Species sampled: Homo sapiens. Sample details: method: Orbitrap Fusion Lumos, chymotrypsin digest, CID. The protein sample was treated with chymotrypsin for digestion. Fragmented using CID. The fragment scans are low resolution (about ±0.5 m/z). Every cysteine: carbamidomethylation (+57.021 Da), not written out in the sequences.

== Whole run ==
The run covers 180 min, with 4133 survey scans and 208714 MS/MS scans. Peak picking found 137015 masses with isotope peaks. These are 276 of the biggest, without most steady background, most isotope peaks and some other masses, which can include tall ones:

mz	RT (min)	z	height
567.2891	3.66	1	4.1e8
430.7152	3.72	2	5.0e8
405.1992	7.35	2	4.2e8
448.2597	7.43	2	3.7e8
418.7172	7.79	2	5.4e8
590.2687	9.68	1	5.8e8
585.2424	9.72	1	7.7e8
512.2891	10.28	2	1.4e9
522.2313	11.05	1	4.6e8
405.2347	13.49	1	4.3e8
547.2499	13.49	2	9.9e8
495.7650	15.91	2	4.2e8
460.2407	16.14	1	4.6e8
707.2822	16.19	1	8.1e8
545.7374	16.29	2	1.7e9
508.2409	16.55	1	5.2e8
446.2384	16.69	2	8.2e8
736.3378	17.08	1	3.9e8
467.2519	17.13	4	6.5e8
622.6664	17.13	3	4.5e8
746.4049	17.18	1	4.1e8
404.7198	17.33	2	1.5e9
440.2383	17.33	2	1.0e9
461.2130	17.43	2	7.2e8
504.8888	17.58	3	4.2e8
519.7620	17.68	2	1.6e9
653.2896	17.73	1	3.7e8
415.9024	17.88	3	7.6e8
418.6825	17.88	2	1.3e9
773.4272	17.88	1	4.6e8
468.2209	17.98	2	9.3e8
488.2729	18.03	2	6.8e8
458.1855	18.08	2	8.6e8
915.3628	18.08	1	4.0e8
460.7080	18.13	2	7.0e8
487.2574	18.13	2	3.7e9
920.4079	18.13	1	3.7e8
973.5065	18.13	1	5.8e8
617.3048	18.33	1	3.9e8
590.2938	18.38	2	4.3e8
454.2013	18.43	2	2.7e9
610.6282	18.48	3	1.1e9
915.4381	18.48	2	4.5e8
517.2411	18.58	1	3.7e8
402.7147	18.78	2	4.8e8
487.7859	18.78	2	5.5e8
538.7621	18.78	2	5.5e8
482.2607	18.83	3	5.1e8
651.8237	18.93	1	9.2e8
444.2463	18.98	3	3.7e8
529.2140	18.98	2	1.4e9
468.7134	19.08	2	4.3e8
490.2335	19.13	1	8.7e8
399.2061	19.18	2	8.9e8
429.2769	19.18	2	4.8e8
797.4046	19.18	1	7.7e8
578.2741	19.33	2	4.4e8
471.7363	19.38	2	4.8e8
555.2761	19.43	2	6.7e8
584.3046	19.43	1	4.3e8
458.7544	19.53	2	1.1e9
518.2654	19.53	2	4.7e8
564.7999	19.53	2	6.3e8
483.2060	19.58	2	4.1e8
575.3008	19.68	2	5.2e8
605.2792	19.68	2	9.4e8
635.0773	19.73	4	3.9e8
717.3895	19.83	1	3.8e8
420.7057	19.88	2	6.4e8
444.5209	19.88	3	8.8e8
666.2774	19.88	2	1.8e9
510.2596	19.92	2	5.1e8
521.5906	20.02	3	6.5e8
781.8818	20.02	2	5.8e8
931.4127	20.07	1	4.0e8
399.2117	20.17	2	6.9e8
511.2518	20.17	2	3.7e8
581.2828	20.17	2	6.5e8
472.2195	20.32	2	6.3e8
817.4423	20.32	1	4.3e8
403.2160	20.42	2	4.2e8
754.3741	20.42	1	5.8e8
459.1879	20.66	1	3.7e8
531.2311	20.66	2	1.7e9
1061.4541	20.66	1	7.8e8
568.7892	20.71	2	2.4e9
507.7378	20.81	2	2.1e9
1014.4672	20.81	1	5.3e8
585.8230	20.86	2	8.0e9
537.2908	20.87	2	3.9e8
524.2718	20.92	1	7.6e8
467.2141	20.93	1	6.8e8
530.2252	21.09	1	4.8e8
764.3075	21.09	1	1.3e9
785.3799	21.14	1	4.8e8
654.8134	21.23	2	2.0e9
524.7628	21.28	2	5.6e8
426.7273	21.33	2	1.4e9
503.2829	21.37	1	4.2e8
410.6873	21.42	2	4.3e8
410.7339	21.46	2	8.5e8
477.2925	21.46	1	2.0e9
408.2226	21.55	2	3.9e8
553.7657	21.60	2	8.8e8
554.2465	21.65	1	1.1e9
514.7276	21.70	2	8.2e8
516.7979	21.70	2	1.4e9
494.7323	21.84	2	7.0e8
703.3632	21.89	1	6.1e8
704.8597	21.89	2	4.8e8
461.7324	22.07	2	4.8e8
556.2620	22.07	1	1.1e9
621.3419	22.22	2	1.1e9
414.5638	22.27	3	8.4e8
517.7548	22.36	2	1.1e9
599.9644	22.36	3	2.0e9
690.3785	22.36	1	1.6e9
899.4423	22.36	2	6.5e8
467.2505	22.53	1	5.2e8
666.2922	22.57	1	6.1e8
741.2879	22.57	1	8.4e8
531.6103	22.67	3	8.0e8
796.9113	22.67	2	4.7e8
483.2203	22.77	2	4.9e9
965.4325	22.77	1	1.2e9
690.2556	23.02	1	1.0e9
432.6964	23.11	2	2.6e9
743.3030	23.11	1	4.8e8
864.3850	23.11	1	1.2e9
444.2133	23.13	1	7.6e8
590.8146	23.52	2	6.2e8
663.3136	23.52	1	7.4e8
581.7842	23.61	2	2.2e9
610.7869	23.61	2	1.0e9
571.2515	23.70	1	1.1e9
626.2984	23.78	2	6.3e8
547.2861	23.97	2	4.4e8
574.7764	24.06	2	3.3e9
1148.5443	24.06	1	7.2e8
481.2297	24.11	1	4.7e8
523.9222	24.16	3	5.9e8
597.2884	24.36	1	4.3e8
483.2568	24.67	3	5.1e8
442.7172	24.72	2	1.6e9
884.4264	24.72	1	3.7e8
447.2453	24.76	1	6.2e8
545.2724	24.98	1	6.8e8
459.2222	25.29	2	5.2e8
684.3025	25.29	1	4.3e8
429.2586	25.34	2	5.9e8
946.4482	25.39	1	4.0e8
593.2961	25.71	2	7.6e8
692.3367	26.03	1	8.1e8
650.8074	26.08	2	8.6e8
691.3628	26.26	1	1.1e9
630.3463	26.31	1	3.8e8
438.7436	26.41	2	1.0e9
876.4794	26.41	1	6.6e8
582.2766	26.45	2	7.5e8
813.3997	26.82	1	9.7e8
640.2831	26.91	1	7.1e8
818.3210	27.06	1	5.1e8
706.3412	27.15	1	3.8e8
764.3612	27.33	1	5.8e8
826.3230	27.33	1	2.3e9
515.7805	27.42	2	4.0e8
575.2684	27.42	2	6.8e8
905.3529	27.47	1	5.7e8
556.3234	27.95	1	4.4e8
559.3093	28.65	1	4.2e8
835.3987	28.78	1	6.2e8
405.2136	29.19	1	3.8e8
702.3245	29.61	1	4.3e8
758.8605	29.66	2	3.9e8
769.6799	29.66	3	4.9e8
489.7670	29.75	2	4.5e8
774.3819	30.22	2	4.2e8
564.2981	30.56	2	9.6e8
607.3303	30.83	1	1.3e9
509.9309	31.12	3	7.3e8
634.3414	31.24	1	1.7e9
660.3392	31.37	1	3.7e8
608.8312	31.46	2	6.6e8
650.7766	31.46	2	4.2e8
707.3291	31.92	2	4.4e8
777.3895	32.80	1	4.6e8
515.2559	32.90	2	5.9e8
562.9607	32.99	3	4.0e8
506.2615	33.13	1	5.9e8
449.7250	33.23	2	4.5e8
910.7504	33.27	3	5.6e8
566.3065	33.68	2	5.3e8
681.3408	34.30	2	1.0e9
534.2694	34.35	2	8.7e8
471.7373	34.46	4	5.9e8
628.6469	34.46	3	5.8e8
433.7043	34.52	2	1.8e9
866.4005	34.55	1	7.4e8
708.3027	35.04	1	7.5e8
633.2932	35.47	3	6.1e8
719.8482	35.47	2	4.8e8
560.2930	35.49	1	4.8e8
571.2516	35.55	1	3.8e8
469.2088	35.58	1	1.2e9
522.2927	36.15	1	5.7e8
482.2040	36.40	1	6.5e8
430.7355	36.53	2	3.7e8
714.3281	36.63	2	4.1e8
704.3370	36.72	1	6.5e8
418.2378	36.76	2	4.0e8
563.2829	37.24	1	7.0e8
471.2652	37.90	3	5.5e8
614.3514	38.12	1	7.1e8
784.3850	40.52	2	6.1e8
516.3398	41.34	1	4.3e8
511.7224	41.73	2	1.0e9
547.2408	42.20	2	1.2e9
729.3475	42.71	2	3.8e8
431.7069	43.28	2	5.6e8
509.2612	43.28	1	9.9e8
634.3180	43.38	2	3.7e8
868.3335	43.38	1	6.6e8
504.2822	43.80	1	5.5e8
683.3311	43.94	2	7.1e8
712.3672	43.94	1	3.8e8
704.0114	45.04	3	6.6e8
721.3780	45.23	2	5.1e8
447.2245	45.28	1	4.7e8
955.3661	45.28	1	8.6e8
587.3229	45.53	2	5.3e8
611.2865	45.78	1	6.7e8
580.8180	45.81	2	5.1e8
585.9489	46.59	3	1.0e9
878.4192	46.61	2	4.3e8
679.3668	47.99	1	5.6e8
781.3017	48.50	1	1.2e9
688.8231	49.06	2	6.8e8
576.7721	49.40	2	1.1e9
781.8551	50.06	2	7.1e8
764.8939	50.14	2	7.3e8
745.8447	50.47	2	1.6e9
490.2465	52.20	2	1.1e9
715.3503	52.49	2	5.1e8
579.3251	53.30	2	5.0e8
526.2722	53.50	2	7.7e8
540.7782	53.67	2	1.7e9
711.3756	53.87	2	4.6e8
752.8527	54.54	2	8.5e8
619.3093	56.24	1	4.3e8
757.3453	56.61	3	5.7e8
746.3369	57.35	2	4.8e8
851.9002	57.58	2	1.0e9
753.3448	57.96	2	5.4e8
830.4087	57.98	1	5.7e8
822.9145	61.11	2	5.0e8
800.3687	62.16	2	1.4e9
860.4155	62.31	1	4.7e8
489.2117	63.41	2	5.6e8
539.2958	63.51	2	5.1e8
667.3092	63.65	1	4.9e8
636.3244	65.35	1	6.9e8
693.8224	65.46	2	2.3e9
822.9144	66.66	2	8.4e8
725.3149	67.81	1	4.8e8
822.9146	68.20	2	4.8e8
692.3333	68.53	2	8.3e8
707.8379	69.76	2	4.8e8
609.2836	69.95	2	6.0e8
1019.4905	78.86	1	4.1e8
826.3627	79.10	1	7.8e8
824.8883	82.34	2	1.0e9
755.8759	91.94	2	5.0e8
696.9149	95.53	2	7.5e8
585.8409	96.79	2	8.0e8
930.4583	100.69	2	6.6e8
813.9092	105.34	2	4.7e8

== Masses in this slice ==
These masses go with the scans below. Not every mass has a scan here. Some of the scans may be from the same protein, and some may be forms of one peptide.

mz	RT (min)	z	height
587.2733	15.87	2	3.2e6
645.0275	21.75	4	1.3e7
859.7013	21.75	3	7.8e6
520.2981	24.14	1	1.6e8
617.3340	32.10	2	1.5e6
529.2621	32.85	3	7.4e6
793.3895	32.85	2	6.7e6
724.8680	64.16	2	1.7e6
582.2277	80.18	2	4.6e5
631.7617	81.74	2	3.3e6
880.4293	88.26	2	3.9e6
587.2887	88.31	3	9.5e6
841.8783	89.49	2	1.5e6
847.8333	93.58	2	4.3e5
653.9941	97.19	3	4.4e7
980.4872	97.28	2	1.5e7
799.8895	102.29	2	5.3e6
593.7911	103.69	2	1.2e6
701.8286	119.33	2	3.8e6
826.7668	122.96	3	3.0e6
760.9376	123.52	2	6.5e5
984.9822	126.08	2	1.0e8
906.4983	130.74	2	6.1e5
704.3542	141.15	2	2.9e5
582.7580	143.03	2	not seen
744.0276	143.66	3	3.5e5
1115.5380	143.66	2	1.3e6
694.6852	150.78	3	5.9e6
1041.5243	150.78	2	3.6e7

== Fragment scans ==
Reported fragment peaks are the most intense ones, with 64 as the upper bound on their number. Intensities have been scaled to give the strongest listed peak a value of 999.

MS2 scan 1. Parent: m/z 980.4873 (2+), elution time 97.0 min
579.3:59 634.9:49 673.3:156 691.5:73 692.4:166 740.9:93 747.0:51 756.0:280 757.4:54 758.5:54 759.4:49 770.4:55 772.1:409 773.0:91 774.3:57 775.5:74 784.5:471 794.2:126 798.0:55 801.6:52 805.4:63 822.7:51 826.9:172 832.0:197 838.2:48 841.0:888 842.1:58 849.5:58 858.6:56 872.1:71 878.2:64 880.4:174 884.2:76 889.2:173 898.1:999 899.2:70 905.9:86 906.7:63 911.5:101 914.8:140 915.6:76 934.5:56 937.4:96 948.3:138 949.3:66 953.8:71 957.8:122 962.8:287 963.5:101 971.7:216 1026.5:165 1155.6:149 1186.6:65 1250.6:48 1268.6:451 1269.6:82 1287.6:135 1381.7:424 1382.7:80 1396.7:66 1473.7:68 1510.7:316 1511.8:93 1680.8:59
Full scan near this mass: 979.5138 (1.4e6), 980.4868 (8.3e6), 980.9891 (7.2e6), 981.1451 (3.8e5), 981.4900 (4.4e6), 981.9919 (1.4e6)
Candidate sequences:
1) SLGTKADTHDEILEGLNF | high, 99%
Source protein: Alpha-1-antitrypsin (SERPINA1, P01009)
What each peak is: 579.3 y5 | 673.3 b7 | 692.4 y6 | 756.0 b14++ | 757.4 b8-NH3 | 774.3 b8 | 784.5 b15++ | 801.6 y14++ | 805.4 y7 | 841.0 b16++ | 880.4 y16++ | 898.1 b17++ | 911.5 b9 | 934.5 y8 | 937.4 y17++ | 971.7 p-H2O++ | 1026.5 b10 | 1155.6 b11 | 1186.6 y10 | 1250.6 b12-H2O | 1268.6 b12 | 1287.6 y11 | 1381.7 b13 | 1382.7 b13 isotope | 1473.7 y13 | 1510.7 b14 | 1511.8 b14 isotope | 1680.8 b16

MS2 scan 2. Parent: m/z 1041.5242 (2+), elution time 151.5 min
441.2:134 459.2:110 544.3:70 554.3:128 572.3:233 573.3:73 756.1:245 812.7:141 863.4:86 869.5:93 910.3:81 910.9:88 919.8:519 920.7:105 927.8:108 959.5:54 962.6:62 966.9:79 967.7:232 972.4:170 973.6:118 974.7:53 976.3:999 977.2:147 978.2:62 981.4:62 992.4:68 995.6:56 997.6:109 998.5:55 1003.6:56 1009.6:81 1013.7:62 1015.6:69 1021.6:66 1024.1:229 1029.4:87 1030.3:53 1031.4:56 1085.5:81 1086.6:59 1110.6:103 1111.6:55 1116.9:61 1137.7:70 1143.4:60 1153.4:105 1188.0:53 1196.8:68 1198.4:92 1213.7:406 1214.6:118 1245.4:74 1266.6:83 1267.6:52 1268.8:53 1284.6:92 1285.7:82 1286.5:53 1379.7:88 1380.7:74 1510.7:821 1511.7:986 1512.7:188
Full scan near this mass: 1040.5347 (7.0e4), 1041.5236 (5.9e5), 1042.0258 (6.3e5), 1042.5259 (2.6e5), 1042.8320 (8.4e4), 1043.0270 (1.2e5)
Candidate sequences:
1) N(+0.98)LTEIPEAQIHEGFQELL | fairly high, 85%
Source protein: Alpha-1-antitrypsin (SERPINA1, P01009)
What each peak is: 441.2 b4-H2O | 459.2 b4 | 544.3 a5 | 554.3 b5-H2O | 572.3 b5 | 573.3 b5 isotope | 756.1 y13++ | 812.7 y14++ | 869.5 b8 | 919.8 b16++ | 927.8 y16++ | 972.4 y8 | 973.6 y8 isotope | 976.3 b17++ | 997.6 b9 | 998.5 b9 isotope | 1085.5 y9 | 1086.6 y9 isotope | 1110.6 b10 | 1111.6 b10 isotope | 1213.7 y10 | 1214.6 y10 isotope | 1266.6 y11-H2O | 1284.6 y11 | 1285.7 y11 isotope | 1510.7 y13

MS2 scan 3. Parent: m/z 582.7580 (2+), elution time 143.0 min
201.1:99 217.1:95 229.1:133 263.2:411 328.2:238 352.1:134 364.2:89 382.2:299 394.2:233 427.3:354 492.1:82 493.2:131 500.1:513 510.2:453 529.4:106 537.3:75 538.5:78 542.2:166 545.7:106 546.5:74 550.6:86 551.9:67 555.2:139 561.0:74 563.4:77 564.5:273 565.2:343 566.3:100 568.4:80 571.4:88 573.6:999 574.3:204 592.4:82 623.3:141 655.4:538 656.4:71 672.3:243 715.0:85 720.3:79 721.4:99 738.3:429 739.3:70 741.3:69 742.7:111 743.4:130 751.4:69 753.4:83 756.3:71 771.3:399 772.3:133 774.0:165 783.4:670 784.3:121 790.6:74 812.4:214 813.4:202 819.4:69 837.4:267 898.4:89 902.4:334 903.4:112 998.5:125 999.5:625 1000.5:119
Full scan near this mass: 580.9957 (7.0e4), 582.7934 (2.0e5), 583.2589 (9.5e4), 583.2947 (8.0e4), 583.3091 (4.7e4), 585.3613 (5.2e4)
Candidate sequences:
1) (-17.03)-QACTEVVMPF | high, 99%
Source protein: Lysosomal Pro-X carboxypeptidase (PRCP, P42785)
What each peak is: 263.2 y2 | 394.2 y3 | 493.2 y4 | 555.2 b5-H2O | 573.6 p-H2O++ | 592.4 y5 | 672.3 b6 | 721.4 y6 | 753.4 b7-H2O | 771.3 b7 | 772.3 b7 isotope | 902.4 b8 | 903.4 b8 isotope | 999.5 b9 | 1000.5 b9 isotope

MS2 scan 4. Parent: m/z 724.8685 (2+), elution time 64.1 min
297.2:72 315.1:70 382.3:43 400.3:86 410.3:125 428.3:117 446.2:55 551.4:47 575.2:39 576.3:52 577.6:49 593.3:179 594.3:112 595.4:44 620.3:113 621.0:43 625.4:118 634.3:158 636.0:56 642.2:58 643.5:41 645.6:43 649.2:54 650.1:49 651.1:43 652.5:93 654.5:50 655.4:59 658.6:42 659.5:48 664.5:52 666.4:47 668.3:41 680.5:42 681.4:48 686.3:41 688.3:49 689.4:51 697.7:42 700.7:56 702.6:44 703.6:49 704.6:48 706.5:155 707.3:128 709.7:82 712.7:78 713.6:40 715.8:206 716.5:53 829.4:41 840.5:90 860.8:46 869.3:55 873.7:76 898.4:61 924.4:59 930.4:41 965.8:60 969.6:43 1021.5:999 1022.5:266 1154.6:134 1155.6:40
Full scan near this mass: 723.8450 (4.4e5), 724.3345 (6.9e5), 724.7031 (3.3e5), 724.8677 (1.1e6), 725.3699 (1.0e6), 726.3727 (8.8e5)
Candidate sequences:
1) IGGSIPEEDAGKLY | high, 99%
Source protein: Omega-amidase NIT2 (NIT2, Q9NQR4)
What each peak is: 297.2 b4-H2O | 315.1 b4 | 400.3 a5 | 410.3 b5-H2O | 428.3 b5 | 551.4 y5 | 625.4 b13-H2O++ | 634.3 b13++ | 654.5 b7 | 666.4 y6 | 668.3 y13++ | 715.8 p-H2O++ | 898.4 b9 | 924.4 y8 | 1021.5 y9 | 1022.5 y9 isotope | 1154.6 b12 | 1155.6 b12 isotope

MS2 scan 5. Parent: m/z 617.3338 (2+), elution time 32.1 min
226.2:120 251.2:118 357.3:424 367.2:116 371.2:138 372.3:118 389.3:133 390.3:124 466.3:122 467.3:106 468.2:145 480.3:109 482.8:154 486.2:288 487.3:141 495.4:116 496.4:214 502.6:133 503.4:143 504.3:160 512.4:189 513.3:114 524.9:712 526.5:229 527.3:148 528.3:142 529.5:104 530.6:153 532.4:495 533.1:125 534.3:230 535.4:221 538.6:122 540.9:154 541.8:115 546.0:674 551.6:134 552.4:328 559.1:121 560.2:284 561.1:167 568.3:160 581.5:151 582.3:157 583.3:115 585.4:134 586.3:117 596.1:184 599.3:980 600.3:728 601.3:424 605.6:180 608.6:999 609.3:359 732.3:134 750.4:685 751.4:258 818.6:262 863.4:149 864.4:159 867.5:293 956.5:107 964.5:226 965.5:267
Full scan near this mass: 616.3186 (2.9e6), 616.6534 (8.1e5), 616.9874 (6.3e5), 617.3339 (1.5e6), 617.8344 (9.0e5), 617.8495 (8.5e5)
Candidate sequences:
1) VAVTISEGAHHL | high, 99%
Source protein: Lysosomal Pro-X carboxypeptidase (PRCP, P42785)
What each peak is: 251.2 y2-H2O | 371.2 b4 | 466.3 b5-H2O | 532.4 y10++ | 534.3 y5 | 608.6 p-H2O++ | 609.3 p-NH3++ | 750.4 y7 | 751.4 y7 isotope | 863.4 y8 | 964.5 y9 | 965.5 b10

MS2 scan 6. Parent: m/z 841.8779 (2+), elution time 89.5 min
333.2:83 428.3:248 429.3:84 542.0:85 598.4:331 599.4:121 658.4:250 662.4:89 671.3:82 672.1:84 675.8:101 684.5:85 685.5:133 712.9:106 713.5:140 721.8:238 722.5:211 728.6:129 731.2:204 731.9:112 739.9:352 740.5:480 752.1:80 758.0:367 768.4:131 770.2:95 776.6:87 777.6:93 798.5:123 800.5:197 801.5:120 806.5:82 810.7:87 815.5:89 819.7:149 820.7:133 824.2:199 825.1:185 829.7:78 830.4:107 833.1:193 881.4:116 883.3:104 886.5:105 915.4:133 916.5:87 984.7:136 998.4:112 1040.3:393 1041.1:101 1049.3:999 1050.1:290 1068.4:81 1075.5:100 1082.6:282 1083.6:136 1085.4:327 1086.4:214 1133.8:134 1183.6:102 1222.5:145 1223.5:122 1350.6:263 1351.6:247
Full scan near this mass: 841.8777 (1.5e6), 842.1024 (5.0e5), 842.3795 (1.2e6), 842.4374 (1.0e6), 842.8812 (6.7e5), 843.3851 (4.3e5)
Candidate sequences:
1) NLKELSDDCFQQW | high, 99%
Source protein: Lysosomal Pro-X carboxypeptidase (PRCP, P42785)
What each peak is: 333.2 y2 | 598.4 b5 | 599.4 b5 isotope | 685.5 b6 | 739.9 b12++ | 768.4 y5 | 800.5 b7 | 801.5 b7 isotope | 833.1 p-H2O++ | 883.3 y6 | 915.4 b8 | 916.5 b8 isotope | 998.4 y7 | 1068.4 y8-NH3 | 1075.5 b9 | 1085.4 y8 | 1086.4 y8 isotope | 1222.5 b10 | 1223.5 b10 isotope | 1350.6 b11 | 1351.6 b11 isotope

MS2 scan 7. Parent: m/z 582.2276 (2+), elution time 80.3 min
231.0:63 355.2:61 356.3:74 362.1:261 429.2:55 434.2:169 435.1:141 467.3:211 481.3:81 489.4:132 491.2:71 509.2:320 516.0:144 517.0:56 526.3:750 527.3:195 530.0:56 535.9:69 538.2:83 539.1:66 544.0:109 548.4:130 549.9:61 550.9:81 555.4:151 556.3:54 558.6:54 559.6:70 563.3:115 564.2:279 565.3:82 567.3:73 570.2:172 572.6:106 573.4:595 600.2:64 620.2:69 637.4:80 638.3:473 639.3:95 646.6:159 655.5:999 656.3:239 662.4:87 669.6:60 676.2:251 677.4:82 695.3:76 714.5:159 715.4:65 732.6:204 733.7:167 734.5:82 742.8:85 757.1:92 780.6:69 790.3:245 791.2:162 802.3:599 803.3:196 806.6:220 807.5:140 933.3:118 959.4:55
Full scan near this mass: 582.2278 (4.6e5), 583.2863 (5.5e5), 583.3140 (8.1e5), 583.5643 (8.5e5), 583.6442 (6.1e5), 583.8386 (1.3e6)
Candidate sequences:
1) DDMFEPHSW | high, 99%
Source protein: Lysosomal Pro-X carboxypeptidase (PRCP, P42785)
What each peak is: 231.0 b2 | 362.1 b3 | 429.2 y3 | 467.3 y7++ | 491.2 b4-H2O | 509.2 b4 | 526.3 y4 | 527.3 y4 isotope | 573.4 p-H2O++ | 620.2 b5-H2O | 638.3 b5 | 639.3 b5 isotope | 655.5 y5 | 656.3 y5 isotope | 802.3 y6 | 803.3 y6 isotope | 933.3 y7 | 959.4 b8

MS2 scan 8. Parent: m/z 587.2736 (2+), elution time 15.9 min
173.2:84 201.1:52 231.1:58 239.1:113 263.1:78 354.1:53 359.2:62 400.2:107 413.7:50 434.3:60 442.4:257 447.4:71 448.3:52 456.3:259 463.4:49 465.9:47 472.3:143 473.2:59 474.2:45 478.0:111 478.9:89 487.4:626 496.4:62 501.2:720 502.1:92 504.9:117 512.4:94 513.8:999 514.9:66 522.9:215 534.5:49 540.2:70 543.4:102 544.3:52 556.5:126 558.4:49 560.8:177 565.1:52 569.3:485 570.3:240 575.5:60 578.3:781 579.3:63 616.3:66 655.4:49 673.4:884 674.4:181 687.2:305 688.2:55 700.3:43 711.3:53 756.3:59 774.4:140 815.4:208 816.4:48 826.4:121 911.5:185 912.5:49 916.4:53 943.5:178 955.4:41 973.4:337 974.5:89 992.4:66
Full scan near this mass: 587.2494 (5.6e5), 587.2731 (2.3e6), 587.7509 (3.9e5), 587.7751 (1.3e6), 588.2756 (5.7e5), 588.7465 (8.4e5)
Against scan 1, this peptide measures about 786.43 Da lighter. The peaks in common include scan 1's b7, b8 and b9. Shifted by that mass: that scan's y10 to 400.2 (y3 here), y11 to 501.2 (y4 here), y13 to 687.2 (y6 here).
Candidate sequences:
1) SLGTKADTHDE | high, 99%
Source protein: Alpha-1-antitrypsin (SERPINA1, P01009)
What each peak is: 173.2 a2 | 201.1 b2 | 263.1 y2 | 359.2 b4 | 400.2 y3 | 456.3 b9++ | 487.4 b5 or y9++ | 501.2 y4 | 502.1 y4 isotope | 513.8 b10++ | 558.4 b6 | 578.3 p-H2O++ | 616.3 y5 | 655.4 b7-H2O | 673.4 b7 | 674.4 b7 isotope | 687.2 y6 | 688.2 y6 isotope | 756.3 b8-H2O | 774.4 b8 | 815.4 y7 | 816.4 y7 isotope | 911.5 b9 | 912.5 b9 isotope | 916.4 y8 | 955.4 y9-H2O | 973.4 y9 | 974.5 y9 isotope

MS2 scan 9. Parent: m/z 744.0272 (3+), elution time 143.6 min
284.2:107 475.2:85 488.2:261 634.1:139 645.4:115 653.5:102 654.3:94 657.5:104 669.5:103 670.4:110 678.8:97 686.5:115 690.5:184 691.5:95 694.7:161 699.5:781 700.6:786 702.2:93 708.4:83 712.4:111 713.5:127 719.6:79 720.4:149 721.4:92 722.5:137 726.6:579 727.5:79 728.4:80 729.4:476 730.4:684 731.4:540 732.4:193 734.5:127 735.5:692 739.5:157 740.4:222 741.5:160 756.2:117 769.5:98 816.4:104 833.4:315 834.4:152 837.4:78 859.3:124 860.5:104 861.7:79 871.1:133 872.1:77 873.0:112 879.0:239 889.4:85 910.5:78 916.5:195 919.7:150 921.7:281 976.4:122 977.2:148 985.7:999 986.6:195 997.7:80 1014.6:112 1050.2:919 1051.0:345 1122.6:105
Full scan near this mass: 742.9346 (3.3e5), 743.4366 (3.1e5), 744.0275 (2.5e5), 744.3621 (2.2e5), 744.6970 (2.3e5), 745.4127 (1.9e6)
Candidate sequences:
1) NFN(+0.98)LTEIPEAQIHEGFQEL | low, 50%
2) N(+0.98)FNLTEIPEAQIHEGFQEL | very low, 35%
Too few site-determining ions to place the modification firmly.
Source protein: Alpha-1-antitrypsin (SERPINA1, P01009)
What each peak is (best match): 686.5 b12++ | 699.5 y12++ | 702.2 b6-H2O | 720.4 b6 | 722.5 y6 | 756.2 y13++ | 816.4 b7-NH3 | 833.4 b7 | 834.4 b7 isotope | 859.3 y7 | 871.1 y15++ | 921.7 b16++ | 985.7 b17++ | 1050.2 b18++

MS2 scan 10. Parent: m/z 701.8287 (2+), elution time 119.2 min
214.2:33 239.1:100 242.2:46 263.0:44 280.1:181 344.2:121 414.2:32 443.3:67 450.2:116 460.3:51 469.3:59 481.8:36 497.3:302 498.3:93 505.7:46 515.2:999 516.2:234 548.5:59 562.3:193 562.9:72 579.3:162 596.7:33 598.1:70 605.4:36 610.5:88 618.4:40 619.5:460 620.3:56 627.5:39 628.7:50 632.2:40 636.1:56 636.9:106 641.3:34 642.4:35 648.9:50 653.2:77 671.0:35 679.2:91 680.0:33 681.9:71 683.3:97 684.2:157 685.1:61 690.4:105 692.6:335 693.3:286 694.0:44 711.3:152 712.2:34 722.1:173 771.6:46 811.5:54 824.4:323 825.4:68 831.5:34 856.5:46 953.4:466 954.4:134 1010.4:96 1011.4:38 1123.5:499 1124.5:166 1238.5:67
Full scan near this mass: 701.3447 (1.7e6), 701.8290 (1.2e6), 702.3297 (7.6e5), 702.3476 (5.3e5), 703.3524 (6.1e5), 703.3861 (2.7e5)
Relative to scan 1, the neutral mass is about 557.32 Da lighter. Recurring here: that scan's y5. Moved by the same mass: scan 1's b10 to 469.3 (b4 here), b11 to 598.1 (b5 here), b12 to 711.3 (b6 here), b13 to 824.4 (b7 here), b14 to 953.4 (b8 here).
Candidate sequences:
1) DTHDEILEGLNF | high, 99%
Source protein: Alpha-1-antitrypsin (SERPINA1, P01009)
What each peak is: 263.0 y2-NH3 | 280.1 y2 | 450.2 y4 | 469.3 b4 | 562.3 y5-NH3 or b10++ | 579.3 y5 | 598.1 b5 | 619.5 b11++ | 683.3 a6 | 692.6 p-H2O++ | 711.3 b6 | 712.2 b6 isotope | 824.4 b7 | 825.4 b7 isotope | 953.4 b8 | 954.4 b8 isotope | 1010.4 b9 | 1011.4 b9 isotope | 1123.5 b10 | 1124.5 b10 isotope

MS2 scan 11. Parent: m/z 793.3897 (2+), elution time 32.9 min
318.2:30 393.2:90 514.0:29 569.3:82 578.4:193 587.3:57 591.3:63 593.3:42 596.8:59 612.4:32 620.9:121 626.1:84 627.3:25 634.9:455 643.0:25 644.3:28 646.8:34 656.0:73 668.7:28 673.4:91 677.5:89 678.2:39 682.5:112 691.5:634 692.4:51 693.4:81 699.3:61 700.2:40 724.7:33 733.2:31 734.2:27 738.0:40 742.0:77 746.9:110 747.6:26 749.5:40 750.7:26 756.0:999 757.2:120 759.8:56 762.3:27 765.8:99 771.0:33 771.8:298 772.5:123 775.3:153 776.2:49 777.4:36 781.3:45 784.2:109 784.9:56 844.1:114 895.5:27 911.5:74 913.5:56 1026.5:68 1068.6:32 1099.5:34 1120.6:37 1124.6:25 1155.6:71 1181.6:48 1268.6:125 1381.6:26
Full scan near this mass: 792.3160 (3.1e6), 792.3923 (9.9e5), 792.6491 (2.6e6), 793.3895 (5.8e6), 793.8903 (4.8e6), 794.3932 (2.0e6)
Relative to scan 1, the neutral mass is about 374.20 Da lighter. Shared peaks include scan 1's b7, b9, b10, b11, b12, b13 and b14++. Shifted by that mass, divided by the ion's charge: that scan's y6 to 318.2 (y3 here), y11 to 913.5 (y8 here), y13 to 1099.5 (y10 here), y16++ to 693.4 (y13++ here).
Candidate sequences:
1) SLGTKADTHDEILEG | high, 99%
Source protein: Alpha-1-antitrypsin (SERPINA1, P01009)
What each peak is: 318.2 y3 | 578.4 b11++ | 634.9 b12++ | 673.4 b7 | 691.5 b13++ | 693.4 y13++ | 756.0 b14++ | 784.2 p-H2O++ | 895.5 y8-H2O | 911.5 b9 | 913.5 y8 | 1026.5 b10 | 1099.5 y10 | 1155.6 b11 | 1268.6 b12 | 1381.6 b13

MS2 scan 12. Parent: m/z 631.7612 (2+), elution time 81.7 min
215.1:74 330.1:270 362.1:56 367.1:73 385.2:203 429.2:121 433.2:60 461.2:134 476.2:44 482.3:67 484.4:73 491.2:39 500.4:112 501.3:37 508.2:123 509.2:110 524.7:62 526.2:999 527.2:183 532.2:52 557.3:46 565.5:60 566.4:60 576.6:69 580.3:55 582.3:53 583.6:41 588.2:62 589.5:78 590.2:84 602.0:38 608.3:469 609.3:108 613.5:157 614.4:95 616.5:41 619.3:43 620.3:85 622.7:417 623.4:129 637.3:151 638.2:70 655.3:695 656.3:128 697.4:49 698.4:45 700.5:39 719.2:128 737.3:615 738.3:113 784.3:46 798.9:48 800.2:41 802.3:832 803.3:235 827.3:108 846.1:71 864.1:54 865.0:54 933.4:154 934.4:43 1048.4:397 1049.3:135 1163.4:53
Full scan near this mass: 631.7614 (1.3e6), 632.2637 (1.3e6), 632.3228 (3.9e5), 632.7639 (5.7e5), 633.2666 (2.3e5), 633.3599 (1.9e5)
Relative to scan 7, this peptide measures about 99.07 Da heavier. Recurring here: scan 7's y3, y4, y5, y6 and y7. Moved by the same mass: scan 7's b2 to 330.1 (b3 here), b3 to 461.2 (b4 here), b4 to 608.3 (b5 here), b5 to 737.3 (b6 here).
Candidate sequences:
1) VDDMFEPHSW | high, 99%
Source protein: Lysosomal Pro-X carboxypeptidase (PRCP, P42785)
What each peak is: 215.1 b2 | 330.1 b3 | 429.2 y3 | 433.2 a4 | 461.2 b4 | 508.2 y4-H2O | 524.7 y8++ | 526.2 y4 | 527.2 y4 isotope | 580.3 a5 | 582.3 y9++ | 590.2 b5-H2O | 608.3 b5 | 609.3 b5 isotope | 622.7 p-H2O++ | 637.3 y5-H2O | 638.2 y5-H2O isotope | 655.3 y5 | 656.3 y5 isotope | 719.2 b6-H2O | 737.3 b6 | 738.3 b6 isotope | 784.3 y6-H2O | 802.3 y6 | 803.3 y6 isotope | 933.4 y7 | 934.4 y7 isotope | 1048.4 y8 | 1049.3 y8 isotope | 1163.4 y9

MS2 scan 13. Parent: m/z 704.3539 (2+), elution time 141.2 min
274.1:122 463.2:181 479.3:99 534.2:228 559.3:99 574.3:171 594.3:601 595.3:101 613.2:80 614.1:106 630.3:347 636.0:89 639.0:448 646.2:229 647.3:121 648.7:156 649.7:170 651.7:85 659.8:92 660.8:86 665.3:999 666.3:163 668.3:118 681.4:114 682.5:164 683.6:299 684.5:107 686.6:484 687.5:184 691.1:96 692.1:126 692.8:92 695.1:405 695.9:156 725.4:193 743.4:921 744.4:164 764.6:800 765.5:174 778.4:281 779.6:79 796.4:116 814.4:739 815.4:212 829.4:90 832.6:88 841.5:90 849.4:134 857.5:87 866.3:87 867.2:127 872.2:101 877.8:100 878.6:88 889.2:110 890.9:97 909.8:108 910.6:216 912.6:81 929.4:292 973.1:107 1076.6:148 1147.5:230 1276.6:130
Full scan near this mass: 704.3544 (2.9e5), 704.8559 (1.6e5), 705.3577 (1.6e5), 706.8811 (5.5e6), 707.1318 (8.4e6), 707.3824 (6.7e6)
Candidate sequences:
1) LTSEQALADFAEL | high, 99%
Source protein: Lysosomal Pro-X carboxypeptidase (PRCP, P42785)
What each peak is: 274.1 a3 | 479.3 y4 | 559.3 b5 | 594.3 y5 | 595.3 y5 isotope | 630.3 b6 | 665.3 y6 | 666.3 y6 isotope | 695.1 p-H2O++ | 725.4 b7-H2O | 743.4 b7 | 744.4 b7 isotope | 778.4 y7 | 779.6 y7 isotope | 796.4 b8-H2O | 814.4 b8 | 815.4 b8 isotope | 849.4 y8 | 929.4 b9 | 1076.6 b10 | 1147.5 b11 | 1276.6 b12

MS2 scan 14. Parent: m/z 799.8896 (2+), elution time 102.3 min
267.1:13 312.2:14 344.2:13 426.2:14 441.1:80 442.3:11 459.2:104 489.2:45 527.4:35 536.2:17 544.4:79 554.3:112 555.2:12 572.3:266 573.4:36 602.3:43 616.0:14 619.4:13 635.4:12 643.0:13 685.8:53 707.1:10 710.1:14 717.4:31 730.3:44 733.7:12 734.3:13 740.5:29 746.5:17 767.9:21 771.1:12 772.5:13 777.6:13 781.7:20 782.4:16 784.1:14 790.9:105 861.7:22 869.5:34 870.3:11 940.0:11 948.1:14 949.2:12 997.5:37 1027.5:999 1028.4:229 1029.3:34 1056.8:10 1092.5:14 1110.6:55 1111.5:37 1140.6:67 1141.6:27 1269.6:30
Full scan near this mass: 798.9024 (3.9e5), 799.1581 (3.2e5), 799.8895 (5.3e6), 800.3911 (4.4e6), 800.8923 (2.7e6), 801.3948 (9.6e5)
Compared with scan 2, this peptide measures about 483.27 Da lighter. The peaks in common include scan 2's b4, b5, b8, b9 and b10. Shifted by that mass, divided by the ion's charge: that scan's y8 to 489.2 (y4 here), y9 to 602.3 (y5 here), y10 to 730.3 (y6 here), y13 to 1027.5 (y9 here), y16++ to 685.8 (y12++ here).
Candidate sequences:
1) N(+0.98)LTEIPEAQIHEGF | fairly high, 95%
Source protein: Alpha-1-antitrypsin (SERPINA1, P01009)
What each peak is: 441.1 b4-H2O | 459.2 b4 | 489.2 y4 | 544.4 a5 | 554.3 b5-H2O | 572.3 b5 | 573.4 b5 isotope | 602.3 y5 | 685.8 y12++ | 717.4 b13++ | 730.3 y6 | 790.9 p-H2O++ | 869.5 b8 | 870.3 b8 isotope | 997.5 b9 | 1027.5 y9 | 1028.4 y9 isotope | 1110.6 b10 | 1111.5 b10 isotope | 1140.6 y10 | 1141.6 y10 isotope | 1269.6 y11

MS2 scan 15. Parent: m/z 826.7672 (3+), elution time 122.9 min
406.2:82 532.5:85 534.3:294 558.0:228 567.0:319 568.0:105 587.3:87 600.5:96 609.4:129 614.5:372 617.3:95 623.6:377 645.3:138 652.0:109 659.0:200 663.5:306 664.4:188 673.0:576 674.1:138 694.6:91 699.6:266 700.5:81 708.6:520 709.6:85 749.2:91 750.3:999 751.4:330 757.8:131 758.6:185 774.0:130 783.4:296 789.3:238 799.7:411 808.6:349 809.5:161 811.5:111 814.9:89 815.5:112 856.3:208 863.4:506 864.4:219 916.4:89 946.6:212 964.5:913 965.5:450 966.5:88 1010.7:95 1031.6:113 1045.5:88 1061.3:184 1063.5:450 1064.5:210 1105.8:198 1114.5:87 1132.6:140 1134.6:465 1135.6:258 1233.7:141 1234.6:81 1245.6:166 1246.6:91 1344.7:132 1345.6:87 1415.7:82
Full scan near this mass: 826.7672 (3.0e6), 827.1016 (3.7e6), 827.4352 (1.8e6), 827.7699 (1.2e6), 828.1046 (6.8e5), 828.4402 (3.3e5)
Compared with scan 5, the neutral mass is about 1244.63 Da heavier. The peaks in common include that scan's y5, y7, y8, y9 and y10++.
Candidate sequences:
1) SGGGVTKDITDTLVAVTISEGAHHL | high, 99%
Source protein: Lysosomal Pro-X carboxypeptidase (PRCP, P42785)
What each peak is: 406.2 y3 | 532.5 y10++ | 534.3 y5 | 558.0 b12-H2O++ | 567.0 b12++ | 587.3 b7 | 614.5 b13-H2O++ | 617.3 y12++ | 623.6 b13++ | 645.3 y6-H2O | 673.0 b14++ | 699.6 b15-H2O++ | 708.6 b15++ | 750.3 y7 | 751.4 y7 isotope | 757.8 b16++ | 808.6 b17++ | 815.5 b9 | 863.4 y8 | 864.4 y8 isotope | 916.4 b10 | 946.6 y18++ | 964.5 y9 | 965.5 y9 isotope | 1010.7 y19++ | 1031.6 b11 | 1045.5 y10-H2O | 1061.3 y20++ | 1063.5 y10 | 1064.5 y10 isotope | 1105.8 b23++ | 1114.5 b12-H2O | 1132.6 b12 | 1134.6 y11 | 1135.6 y11 isotope | 1233.7 y12 | 1234.6 y12 isotope | 1245.6 b13 | 1246.6 b13 isotope | 1344.7 b14 | 1345.6 b14 isotope | 1415.7 b15

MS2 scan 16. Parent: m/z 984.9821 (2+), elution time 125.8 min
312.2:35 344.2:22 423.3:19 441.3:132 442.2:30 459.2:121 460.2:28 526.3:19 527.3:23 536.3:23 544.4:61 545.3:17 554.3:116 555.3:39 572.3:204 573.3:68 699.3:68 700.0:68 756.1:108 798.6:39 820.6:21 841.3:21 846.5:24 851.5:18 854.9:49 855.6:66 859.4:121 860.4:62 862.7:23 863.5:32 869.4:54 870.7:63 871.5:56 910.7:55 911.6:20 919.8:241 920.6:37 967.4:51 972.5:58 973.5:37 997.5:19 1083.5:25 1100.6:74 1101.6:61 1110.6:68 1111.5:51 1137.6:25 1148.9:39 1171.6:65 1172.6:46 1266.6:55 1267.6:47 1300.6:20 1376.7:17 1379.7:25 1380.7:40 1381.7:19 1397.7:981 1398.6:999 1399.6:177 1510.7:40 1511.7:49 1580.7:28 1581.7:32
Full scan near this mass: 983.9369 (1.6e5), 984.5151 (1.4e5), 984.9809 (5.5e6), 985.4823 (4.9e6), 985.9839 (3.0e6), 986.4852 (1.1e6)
Relative to scan 2, the neutral mass is about 113.08 Da lighter. Shared peaks include scan 2's b4, b5, b8, b9, b10 and b16++. Shifted by that mass: scan 2's y8 to 859.4 (y7 here), y9 to 972.5 (y8 here), y10 to 1100.6 (y9 here), y11 to 1171.6 (y10 here), y13 to 1397.7 (y12 here).
Candidate sequences:
1) N(+0.98)LTEIPEAQIHEGFQEL | fairly high, 95%
Source protein: Alpha-1-antitrypsin (SERPINA1, P01009)
What each peak is: 312.2 b3-H2O | 441.3 b4-H2O | 459.2 b4 | 460.2 b4 isotope | 536.3 y4 | 544.4 a5 | 554.3 b5-H2O | 572.3 b5 | 573.3 b5 isotope | 699.3 y12++ | 756.1 y13++ | 851.5 b8-H2O | 859.4 y7 | 860.4 y7 isotope | 869.4 b8 | 919.8 b16++ | 972.5 y8 | 973.5 y8 isotope | 997.5 b9 | 1083.5 y9-NH3 | 1100.6 y9 | 1101.6 y9 isotope | 1110.6 b10 | 1111.5 b10 isotope | 1171.6 y10 | 1172.6 y10 isotope | 1300.6 y11 | 1376.7 b12 | 1379.7 y12-H2O | 1380.7 y12-NH3 | 1381.7 y12-NH3 isotope | 1397.7 y12 | 1398.6 y12 isotope | 1510.7 y13 | 1580.7 b14 | 1581.7 b14 isotope

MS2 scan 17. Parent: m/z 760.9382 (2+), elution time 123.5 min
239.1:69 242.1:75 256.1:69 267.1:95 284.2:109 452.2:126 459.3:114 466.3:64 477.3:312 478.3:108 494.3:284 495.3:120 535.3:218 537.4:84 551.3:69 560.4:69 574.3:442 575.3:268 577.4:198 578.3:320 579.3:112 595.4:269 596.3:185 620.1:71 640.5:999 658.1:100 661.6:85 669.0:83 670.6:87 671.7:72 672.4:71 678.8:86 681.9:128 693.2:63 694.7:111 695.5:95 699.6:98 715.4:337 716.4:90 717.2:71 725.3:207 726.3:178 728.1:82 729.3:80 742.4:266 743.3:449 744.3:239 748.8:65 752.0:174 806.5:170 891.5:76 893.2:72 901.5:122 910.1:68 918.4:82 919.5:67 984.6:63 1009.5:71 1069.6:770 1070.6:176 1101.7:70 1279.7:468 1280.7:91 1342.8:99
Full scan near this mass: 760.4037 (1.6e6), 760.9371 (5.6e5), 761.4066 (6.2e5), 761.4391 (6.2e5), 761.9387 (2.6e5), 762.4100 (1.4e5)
Candidate sequences:
1) LQPLPAWPIKVVC | fairly high, 90%
Source protein: Lysosomal Pro-X carboxypeptidase (PRCP, P42785)
What each peak is: 242.1 b2 | 452.2 b4 | 535.3 y9++ | 640.5 y11++ | 715.4 y6 | 716.4 y6 isotope | 752.0 p-H2O++ | 806.5 b7 | 901.5 y7 | 1069.6 y9 | 1070.6 y9 isotope | 1279.7 y11 | 1280.7 y11 isotope | 1342.8 b12

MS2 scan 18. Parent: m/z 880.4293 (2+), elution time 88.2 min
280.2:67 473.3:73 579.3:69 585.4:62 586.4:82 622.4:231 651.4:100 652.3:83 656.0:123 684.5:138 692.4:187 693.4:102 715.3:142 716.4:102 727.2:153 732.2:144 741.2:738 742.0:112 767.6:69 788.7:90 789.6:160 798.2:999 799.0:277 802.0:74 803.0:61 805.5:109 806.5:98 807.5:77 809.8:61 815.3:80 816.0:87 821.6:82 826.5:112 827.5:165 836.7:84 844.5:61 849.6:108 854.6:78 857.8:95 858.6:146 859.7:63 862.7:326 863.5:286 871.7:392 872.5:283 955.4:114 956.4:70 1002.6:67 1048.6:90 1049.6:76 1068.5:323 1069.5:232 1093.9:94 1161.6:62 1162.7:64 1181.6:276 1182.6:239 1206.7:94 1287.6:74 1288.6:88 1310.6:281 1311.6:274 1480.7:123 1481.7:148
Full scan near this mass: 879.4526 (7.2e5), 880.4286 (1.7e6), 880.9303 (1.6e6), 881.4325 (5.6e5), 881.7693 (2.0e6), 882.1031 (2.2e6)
Compared with scan 1, this peptide measures about 200.12 Da lighter. Recurring here: scan 1's y5, y6, y7 and y11. Shifted by that mass: scan 1's b7 to 473.3 (b5 here), b10 to 826.5 (b8 here), b11 to 955.4 (b9 here), b12 to 1068.5 (b10 here), b13 to 1181.6 (b11 here).
Candidate sequences:
1) GTKADTHDEILEGLNF | high, 99%
Source protein: Alpha-1-antitrypsin (SERPINA1, P01009)
What each peak is: 280.2 y2 | 473.3 b5 | 579.3 y5 | 656.0 b12++ | 684.5 b13++ | 692.4 y6 | 741.2 b14++ | 798.2 b15++ | 805.5 y7 | 826.5 b8 | 871.7 p-H2O++ | 955.4 b9 | 956.4 b9 isotope | 1068.5 b10 | 1069.5 b10 isotope | 1181.6 b11 | 1182.6 b11 isotope | 1287.6 y11 | 1310.6 b12 | 1311.6 b12 isotope | 1480.7 b14

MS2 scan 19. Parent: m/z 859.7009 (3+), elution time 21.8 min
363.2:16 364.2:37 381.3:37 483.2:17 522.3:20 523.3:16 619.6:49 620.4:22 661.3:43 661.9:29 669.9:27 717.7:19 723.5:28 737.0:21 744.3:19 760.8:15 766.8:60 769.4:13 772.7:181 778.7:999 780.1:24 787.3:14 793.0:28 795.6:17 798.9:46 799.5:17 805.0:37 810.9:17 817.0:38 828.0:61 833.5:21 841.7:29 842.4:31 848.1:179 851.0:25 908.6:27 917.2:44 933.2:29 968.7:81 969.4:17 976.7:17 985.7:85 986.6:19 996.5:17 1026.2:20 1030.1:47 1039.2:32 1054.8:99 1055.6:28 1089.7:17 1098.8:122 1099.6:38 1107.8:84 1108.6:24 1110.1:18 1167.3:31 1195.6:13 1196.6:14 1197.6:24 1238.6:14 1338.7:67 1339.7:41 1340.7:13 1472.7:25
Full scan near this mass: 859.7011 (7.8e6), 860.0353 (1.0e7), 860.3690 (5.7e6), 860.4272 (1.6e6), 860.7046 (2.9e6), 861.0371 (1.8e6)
Candidate sequences:
1) EDPQGDAAQKTDTSHHDQDHPTF | high, 99%
Source protein: Alpha-1-antitrypsin (SERPINA1, P01009)
What each peak is: 364.2 y3 | 661.3 y11++ | 772.7 y21-H2O+++ or y21-NH3+++ | 778.7 y21+++ | 833.5 y14++ | 842.4 y7-NH3 | 851.0 b16-H2O++ | 933.2 y16++ | 968.7 y17++ | 1026.2 y18++ | 1039.2 b19++ | 1054.8 y19++ | 1098.8 b20-H2O++ | 1107.8 b20++ | 1167.3 y21++ | 1197.6 b22-H2O++

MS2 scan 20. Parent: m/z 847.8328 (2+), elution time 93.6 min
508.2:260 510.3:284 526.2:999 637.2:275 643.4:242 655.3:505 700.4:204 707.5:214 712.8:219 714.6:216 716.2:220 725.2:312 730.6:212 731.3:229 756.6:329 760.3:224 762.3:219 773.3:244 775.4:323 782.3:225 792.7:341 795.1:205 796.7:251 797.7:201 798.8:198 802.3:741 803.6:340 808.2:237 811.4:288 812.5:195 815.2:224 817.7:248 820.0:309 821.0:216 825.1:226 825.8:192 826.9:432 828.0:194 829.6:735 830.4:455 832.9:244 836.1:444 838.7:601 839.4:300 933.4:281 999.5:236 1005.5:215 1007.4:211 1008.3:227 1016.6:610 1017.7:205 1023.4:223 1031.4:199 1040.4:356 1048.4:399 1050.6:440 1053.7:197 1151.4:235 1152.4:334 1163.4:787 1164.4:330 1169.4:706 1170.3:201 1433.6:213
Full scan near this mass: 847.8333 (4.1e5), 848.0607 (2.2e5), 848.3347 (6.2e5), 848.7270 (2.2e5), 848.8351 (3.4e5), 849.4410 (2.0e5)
Relative to scan 12, the neutral mass is about 432.14 Da heavier. Recurring here: that scan's y4, y5, y6, y7, y8 and y9. Moved by the same mass: scan 12's b3 to 762.3 (b7 here), b5 to 1040.4 (b9 here), b6 to 1169.4 (b10 here).
Candidate sequences:
1) CTNGVDDMFEPHSW | high, 99%
Source protein: Lysosomal Pro-X carboxypeptidase (PRCP, P42785)
What each peak is: 508.2 y4-H2O | 526.2 y4 | 637.2 y5-H2O | 655.3 y5 | 762.3 b7 | 802.3 y6 | 838.7 p-H2O++ | 933.4 y7 | 1023.4 b9-NH3 | 1040.4 b9 | 1048.4 y8 | 1151.4 b10-H2O | 1152.4 b10-NH3 | 1163.4 y9 | 1164.4 y9 isotope | 1169.4 b10 | 1170.3 b10 isotope | 1433.6 y12

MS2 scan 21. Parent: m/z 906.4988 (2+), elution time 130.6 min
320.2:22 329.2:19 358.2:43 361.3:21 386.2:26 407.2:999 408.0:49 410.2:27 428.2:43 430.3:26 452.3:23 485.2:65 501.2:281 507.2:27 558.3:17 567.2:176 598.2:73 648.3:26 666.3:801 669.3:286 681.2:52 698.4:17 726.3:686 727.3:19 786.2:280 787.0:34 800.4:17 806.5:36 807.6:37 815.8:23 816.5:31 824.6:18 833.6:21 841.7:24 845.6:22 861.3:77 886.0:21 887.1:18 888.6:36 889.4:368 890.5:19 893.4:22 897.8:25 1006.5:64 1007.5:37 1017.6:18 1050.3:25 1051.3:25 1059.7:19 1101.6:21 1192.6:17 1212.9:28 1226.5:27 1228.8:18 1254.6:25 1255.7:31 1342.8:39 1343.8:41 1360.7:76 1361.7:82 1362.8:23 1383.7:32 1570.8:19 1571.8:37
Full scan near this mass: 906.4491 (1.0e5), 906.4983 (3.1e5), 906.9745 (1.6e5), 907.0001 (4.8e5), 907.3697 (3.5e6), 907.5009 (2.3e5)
Against scan 17, this peptide measures about 291.12 Da heavier. Shared peaks include scan 17's b4, b7 and b12. Moved by the same mass, divided by the ion's charge: that scan's y6 to 1006.5 (y8 here), y9 to 1360.7 (y11 here), y11++ to 786.2 (y13++ here).
Candidate sequences:
1) LQPLPAWPIKVVCQY | fairly high, 90%
Source protein: Lysosomal Pro-X carboxypeptidase (PRCP, P42785)
What each peak is: 452.3 b4 | 786.2 y13++ | 806.5 b7 | 1006.5 y8 | 1007.5 y8 isotope | 1342.8 b12 | 1343.8 y11-NH3 | 1360.7 y11

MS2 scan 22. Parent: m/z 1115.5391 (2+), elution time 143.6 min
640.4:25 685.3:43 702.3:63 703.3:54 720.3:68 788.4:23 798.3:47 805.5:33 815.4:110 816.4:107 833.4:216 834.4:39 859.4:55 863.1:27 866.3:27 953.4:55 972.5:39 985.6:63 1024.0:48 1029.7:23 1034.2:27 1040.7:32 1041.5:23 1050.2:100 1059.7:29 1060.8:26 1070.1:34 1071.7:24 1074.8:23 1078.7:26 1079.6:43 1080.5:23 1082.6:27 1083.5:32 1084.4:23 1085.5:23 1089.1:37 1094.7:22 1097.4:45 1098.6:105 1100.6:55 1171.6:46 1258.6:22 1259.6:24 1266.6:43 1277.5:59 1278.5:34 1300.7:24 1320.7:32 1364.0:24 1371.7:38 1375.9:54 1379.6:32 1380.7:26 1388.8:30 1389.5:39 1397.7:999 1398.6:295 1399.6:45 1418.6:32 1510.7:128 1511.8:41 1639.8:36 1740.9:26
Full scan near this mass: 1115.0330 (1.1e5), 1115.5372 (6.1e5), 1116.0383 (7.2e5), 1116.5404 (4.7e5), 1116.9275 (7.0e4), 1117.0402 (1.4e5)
Against scan 16, the neutral mass is about 261.11 Da heavier. The peaks in common include that scan's y7, y8, y9, y10, y11, y12 and y13. Moved by the same mass: that scan's b4 to 720.3 (b6 here), b5 to 833.4 (b7 here), b9 to 1258.6 (b11 here), b10 to 1371.7 (b12 here).
Candidate sequences:
1) NFN(+0.98)LTEIPEAQIHEGFQEL | low, 50%
2) N(+0.98)FNLTEIPEAQIHEGFQEL | low, 45%
Too few site-determining ions to place the modification firmly.
Source protein: Alpha-1-antitrypsin (SERPINA1, P01009)
What each peak is (best match): 702.3 b6-H2O | 720.3 b6 | 805.5 a7 | 815.4 b7-H2O | 833.4 b7 | 834.4 b7 isotope | 859.4 y7 | 972.5 y8 | 1082.6 y9-H2O | 1083.5 y9-NH3 | 1084.4 y9-NH3 isotope | 1100.6 y9 | 1171.6 y10 | 1258.6 b11 | 1300.7 y11 | 1371.7 b12 | 1379.6 y12-H2O | 1397.7 y12 | 1398.6 y12 isotope | 1510.7 y13 | 1511.8 y13 isotope | 1639.8 y14 | 1740.9 y15

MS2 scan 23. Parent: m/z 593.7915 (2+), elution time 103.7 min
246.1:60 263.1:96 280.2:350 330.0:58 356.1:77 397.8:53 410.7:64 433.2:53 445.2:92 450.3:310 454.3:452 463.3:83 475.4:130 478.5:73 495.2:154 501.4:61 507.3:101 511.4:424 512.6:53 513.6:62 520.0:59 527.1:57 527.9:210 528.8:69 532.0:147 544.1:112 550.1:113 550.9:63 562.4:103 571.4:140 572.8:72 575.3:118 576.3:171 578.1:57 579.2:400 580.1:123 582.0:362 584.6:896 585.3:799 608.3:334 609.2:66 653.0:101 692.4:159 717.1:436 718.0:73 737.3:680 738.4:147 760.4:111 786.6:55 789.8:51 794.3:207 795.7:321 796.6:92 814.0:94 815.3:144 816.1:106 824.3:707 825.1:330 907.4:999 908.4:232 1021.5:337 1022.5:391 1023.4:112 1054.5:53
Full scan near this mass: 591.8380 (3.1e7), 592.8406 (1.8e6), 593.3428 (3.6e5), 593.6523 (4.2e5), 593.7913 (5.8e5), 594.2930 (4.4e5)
Compared with scan 10, the neutral mass is about 216.07 Da lighter. Recurring here: scan 10's y2, y4 and y5. Moved by the same mass: scan 10's b6 to 495.2 (b4 here), b7 to 608.3 (b5 here), b8 to 737.3 (b6 here), b9 to 794.3 (b7 here), b10 to 907.4 (b8 here).
Candidate sequences:
1) HDEILEGLNF | high, 99%
Source protein: Alpha-1-antitrypsin (SERPINA1, P01009)
What each peak is: 263.1 y2-NH3 | 280.2 y2 | 433.2 y4-NH3 | 450.3 y4 | 454.3 b8++ | 495.2 b4 | 511.4 b9++ | 579.2 y5 | 580.1 y5 isotope | 584.6 p-H2O++ | 608.3 b5 | 609.2 b5 isotope | 692.4 y6 | 737.3 b6 | 738.4 b6 isotope | 794.3 b7 | 907.4 b8 | 908.4 b8 isotope | 1021.5 b9

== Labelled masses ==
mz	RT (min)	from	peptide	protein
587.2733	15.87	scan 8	SLGTKADTHDE	SERPINA1
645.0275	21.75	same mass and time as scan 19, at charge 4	EDPQGDAAQKTDTSHHDQDHPTF	SERPINA1
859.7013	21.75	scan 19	EDPQGDAAQKTDTSHHDQDHPTF	SERPINA1
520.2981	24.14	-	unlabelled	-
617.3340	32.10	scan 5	VAVTISEGAHHL	PRCP
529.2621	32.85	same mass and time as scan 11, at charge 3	SLGTKADTHDEILEG	SERPINA1
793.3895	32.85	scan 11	SLGTKADTHDEILEG	SERPINA1
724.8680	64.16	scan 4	IGGSIPEEDAGKLY	NIT2
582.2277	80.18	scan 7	DDMFEPHSW	PRCP
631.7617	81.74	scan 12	VDDMFEPHSW	PRCP
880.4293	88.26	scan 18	GTKADTHDEILEGLNF	SERPINA1
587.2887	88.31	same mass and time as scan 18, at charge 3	GTKADTHDEILEGLNF	SERPINA1
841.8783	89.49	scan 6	NLKELSDDCFQQW	PRCP
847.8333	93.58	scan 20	CTNGVDDMFEPHSW	PRCP
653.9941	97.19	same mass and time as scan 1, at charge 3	SLGTKADTHDEILEGLNF	SERPINA1
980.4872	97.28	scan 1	SLGTKADTHDEILEGLNF	SERPINA1
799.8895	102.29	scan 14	N(+0.98)LTEIPEAQIHEGF	SERPINA1
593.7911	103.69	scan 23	HDEILEGLNF	SERPINA1
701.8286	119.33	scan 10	DTHDEILEGLNF	SERPINA1
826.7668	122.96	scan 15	SGGGVTKDITDTLVAVTISEGAHHL	PRCP
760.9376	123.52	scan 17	LQPLPAWPIKVVC	PRCP
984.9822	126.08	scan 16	N(+0.98)LTEIPEAQIHEGFQEL	SERPINA1
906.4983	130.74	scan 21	LQPLPAWPIKVVCQY	PRCP
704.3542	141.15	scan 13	LTSEQALADFAEL	PRCP
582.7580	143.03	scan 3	(-17.03)-QACTEVVMPF	PRCP
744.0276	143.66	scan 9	NFN(+0.98)LTEIPEAQIHEGFQEL (site uncertain)	SERPINA1
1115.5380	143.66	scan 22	NFN(+0.98)LTEIPEAQIHEGFQEL (site uncertain)	SERPINA1
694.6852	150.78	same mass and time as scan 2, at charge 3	N(+0.98)LTEIPEAQIHEGFQELL	SERPINA1
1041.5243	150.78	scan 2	N(+0.98)LTEIPEAQIHEGFQELL	SERPINA1

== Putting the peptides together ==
- Scans 1, 2, 8, 9, 10, 11, 14, 16, 18, 19, 22 and 23: 11 peptides of Alpha-1-antitrypsin (SERPINA1, P01009). These scans cover residues 25-47 and 89-124 of its 418 residues.
- Scans 3, 5, 6, 7, 12, 13, 15, 17, 20 and 21: 10 peptides of Lysosomal Pro-X carboxypeptidase (PRCP, P42785). These scans cover residues 145-157, 298-312, 362-398 and 433-457 of its 496 residues.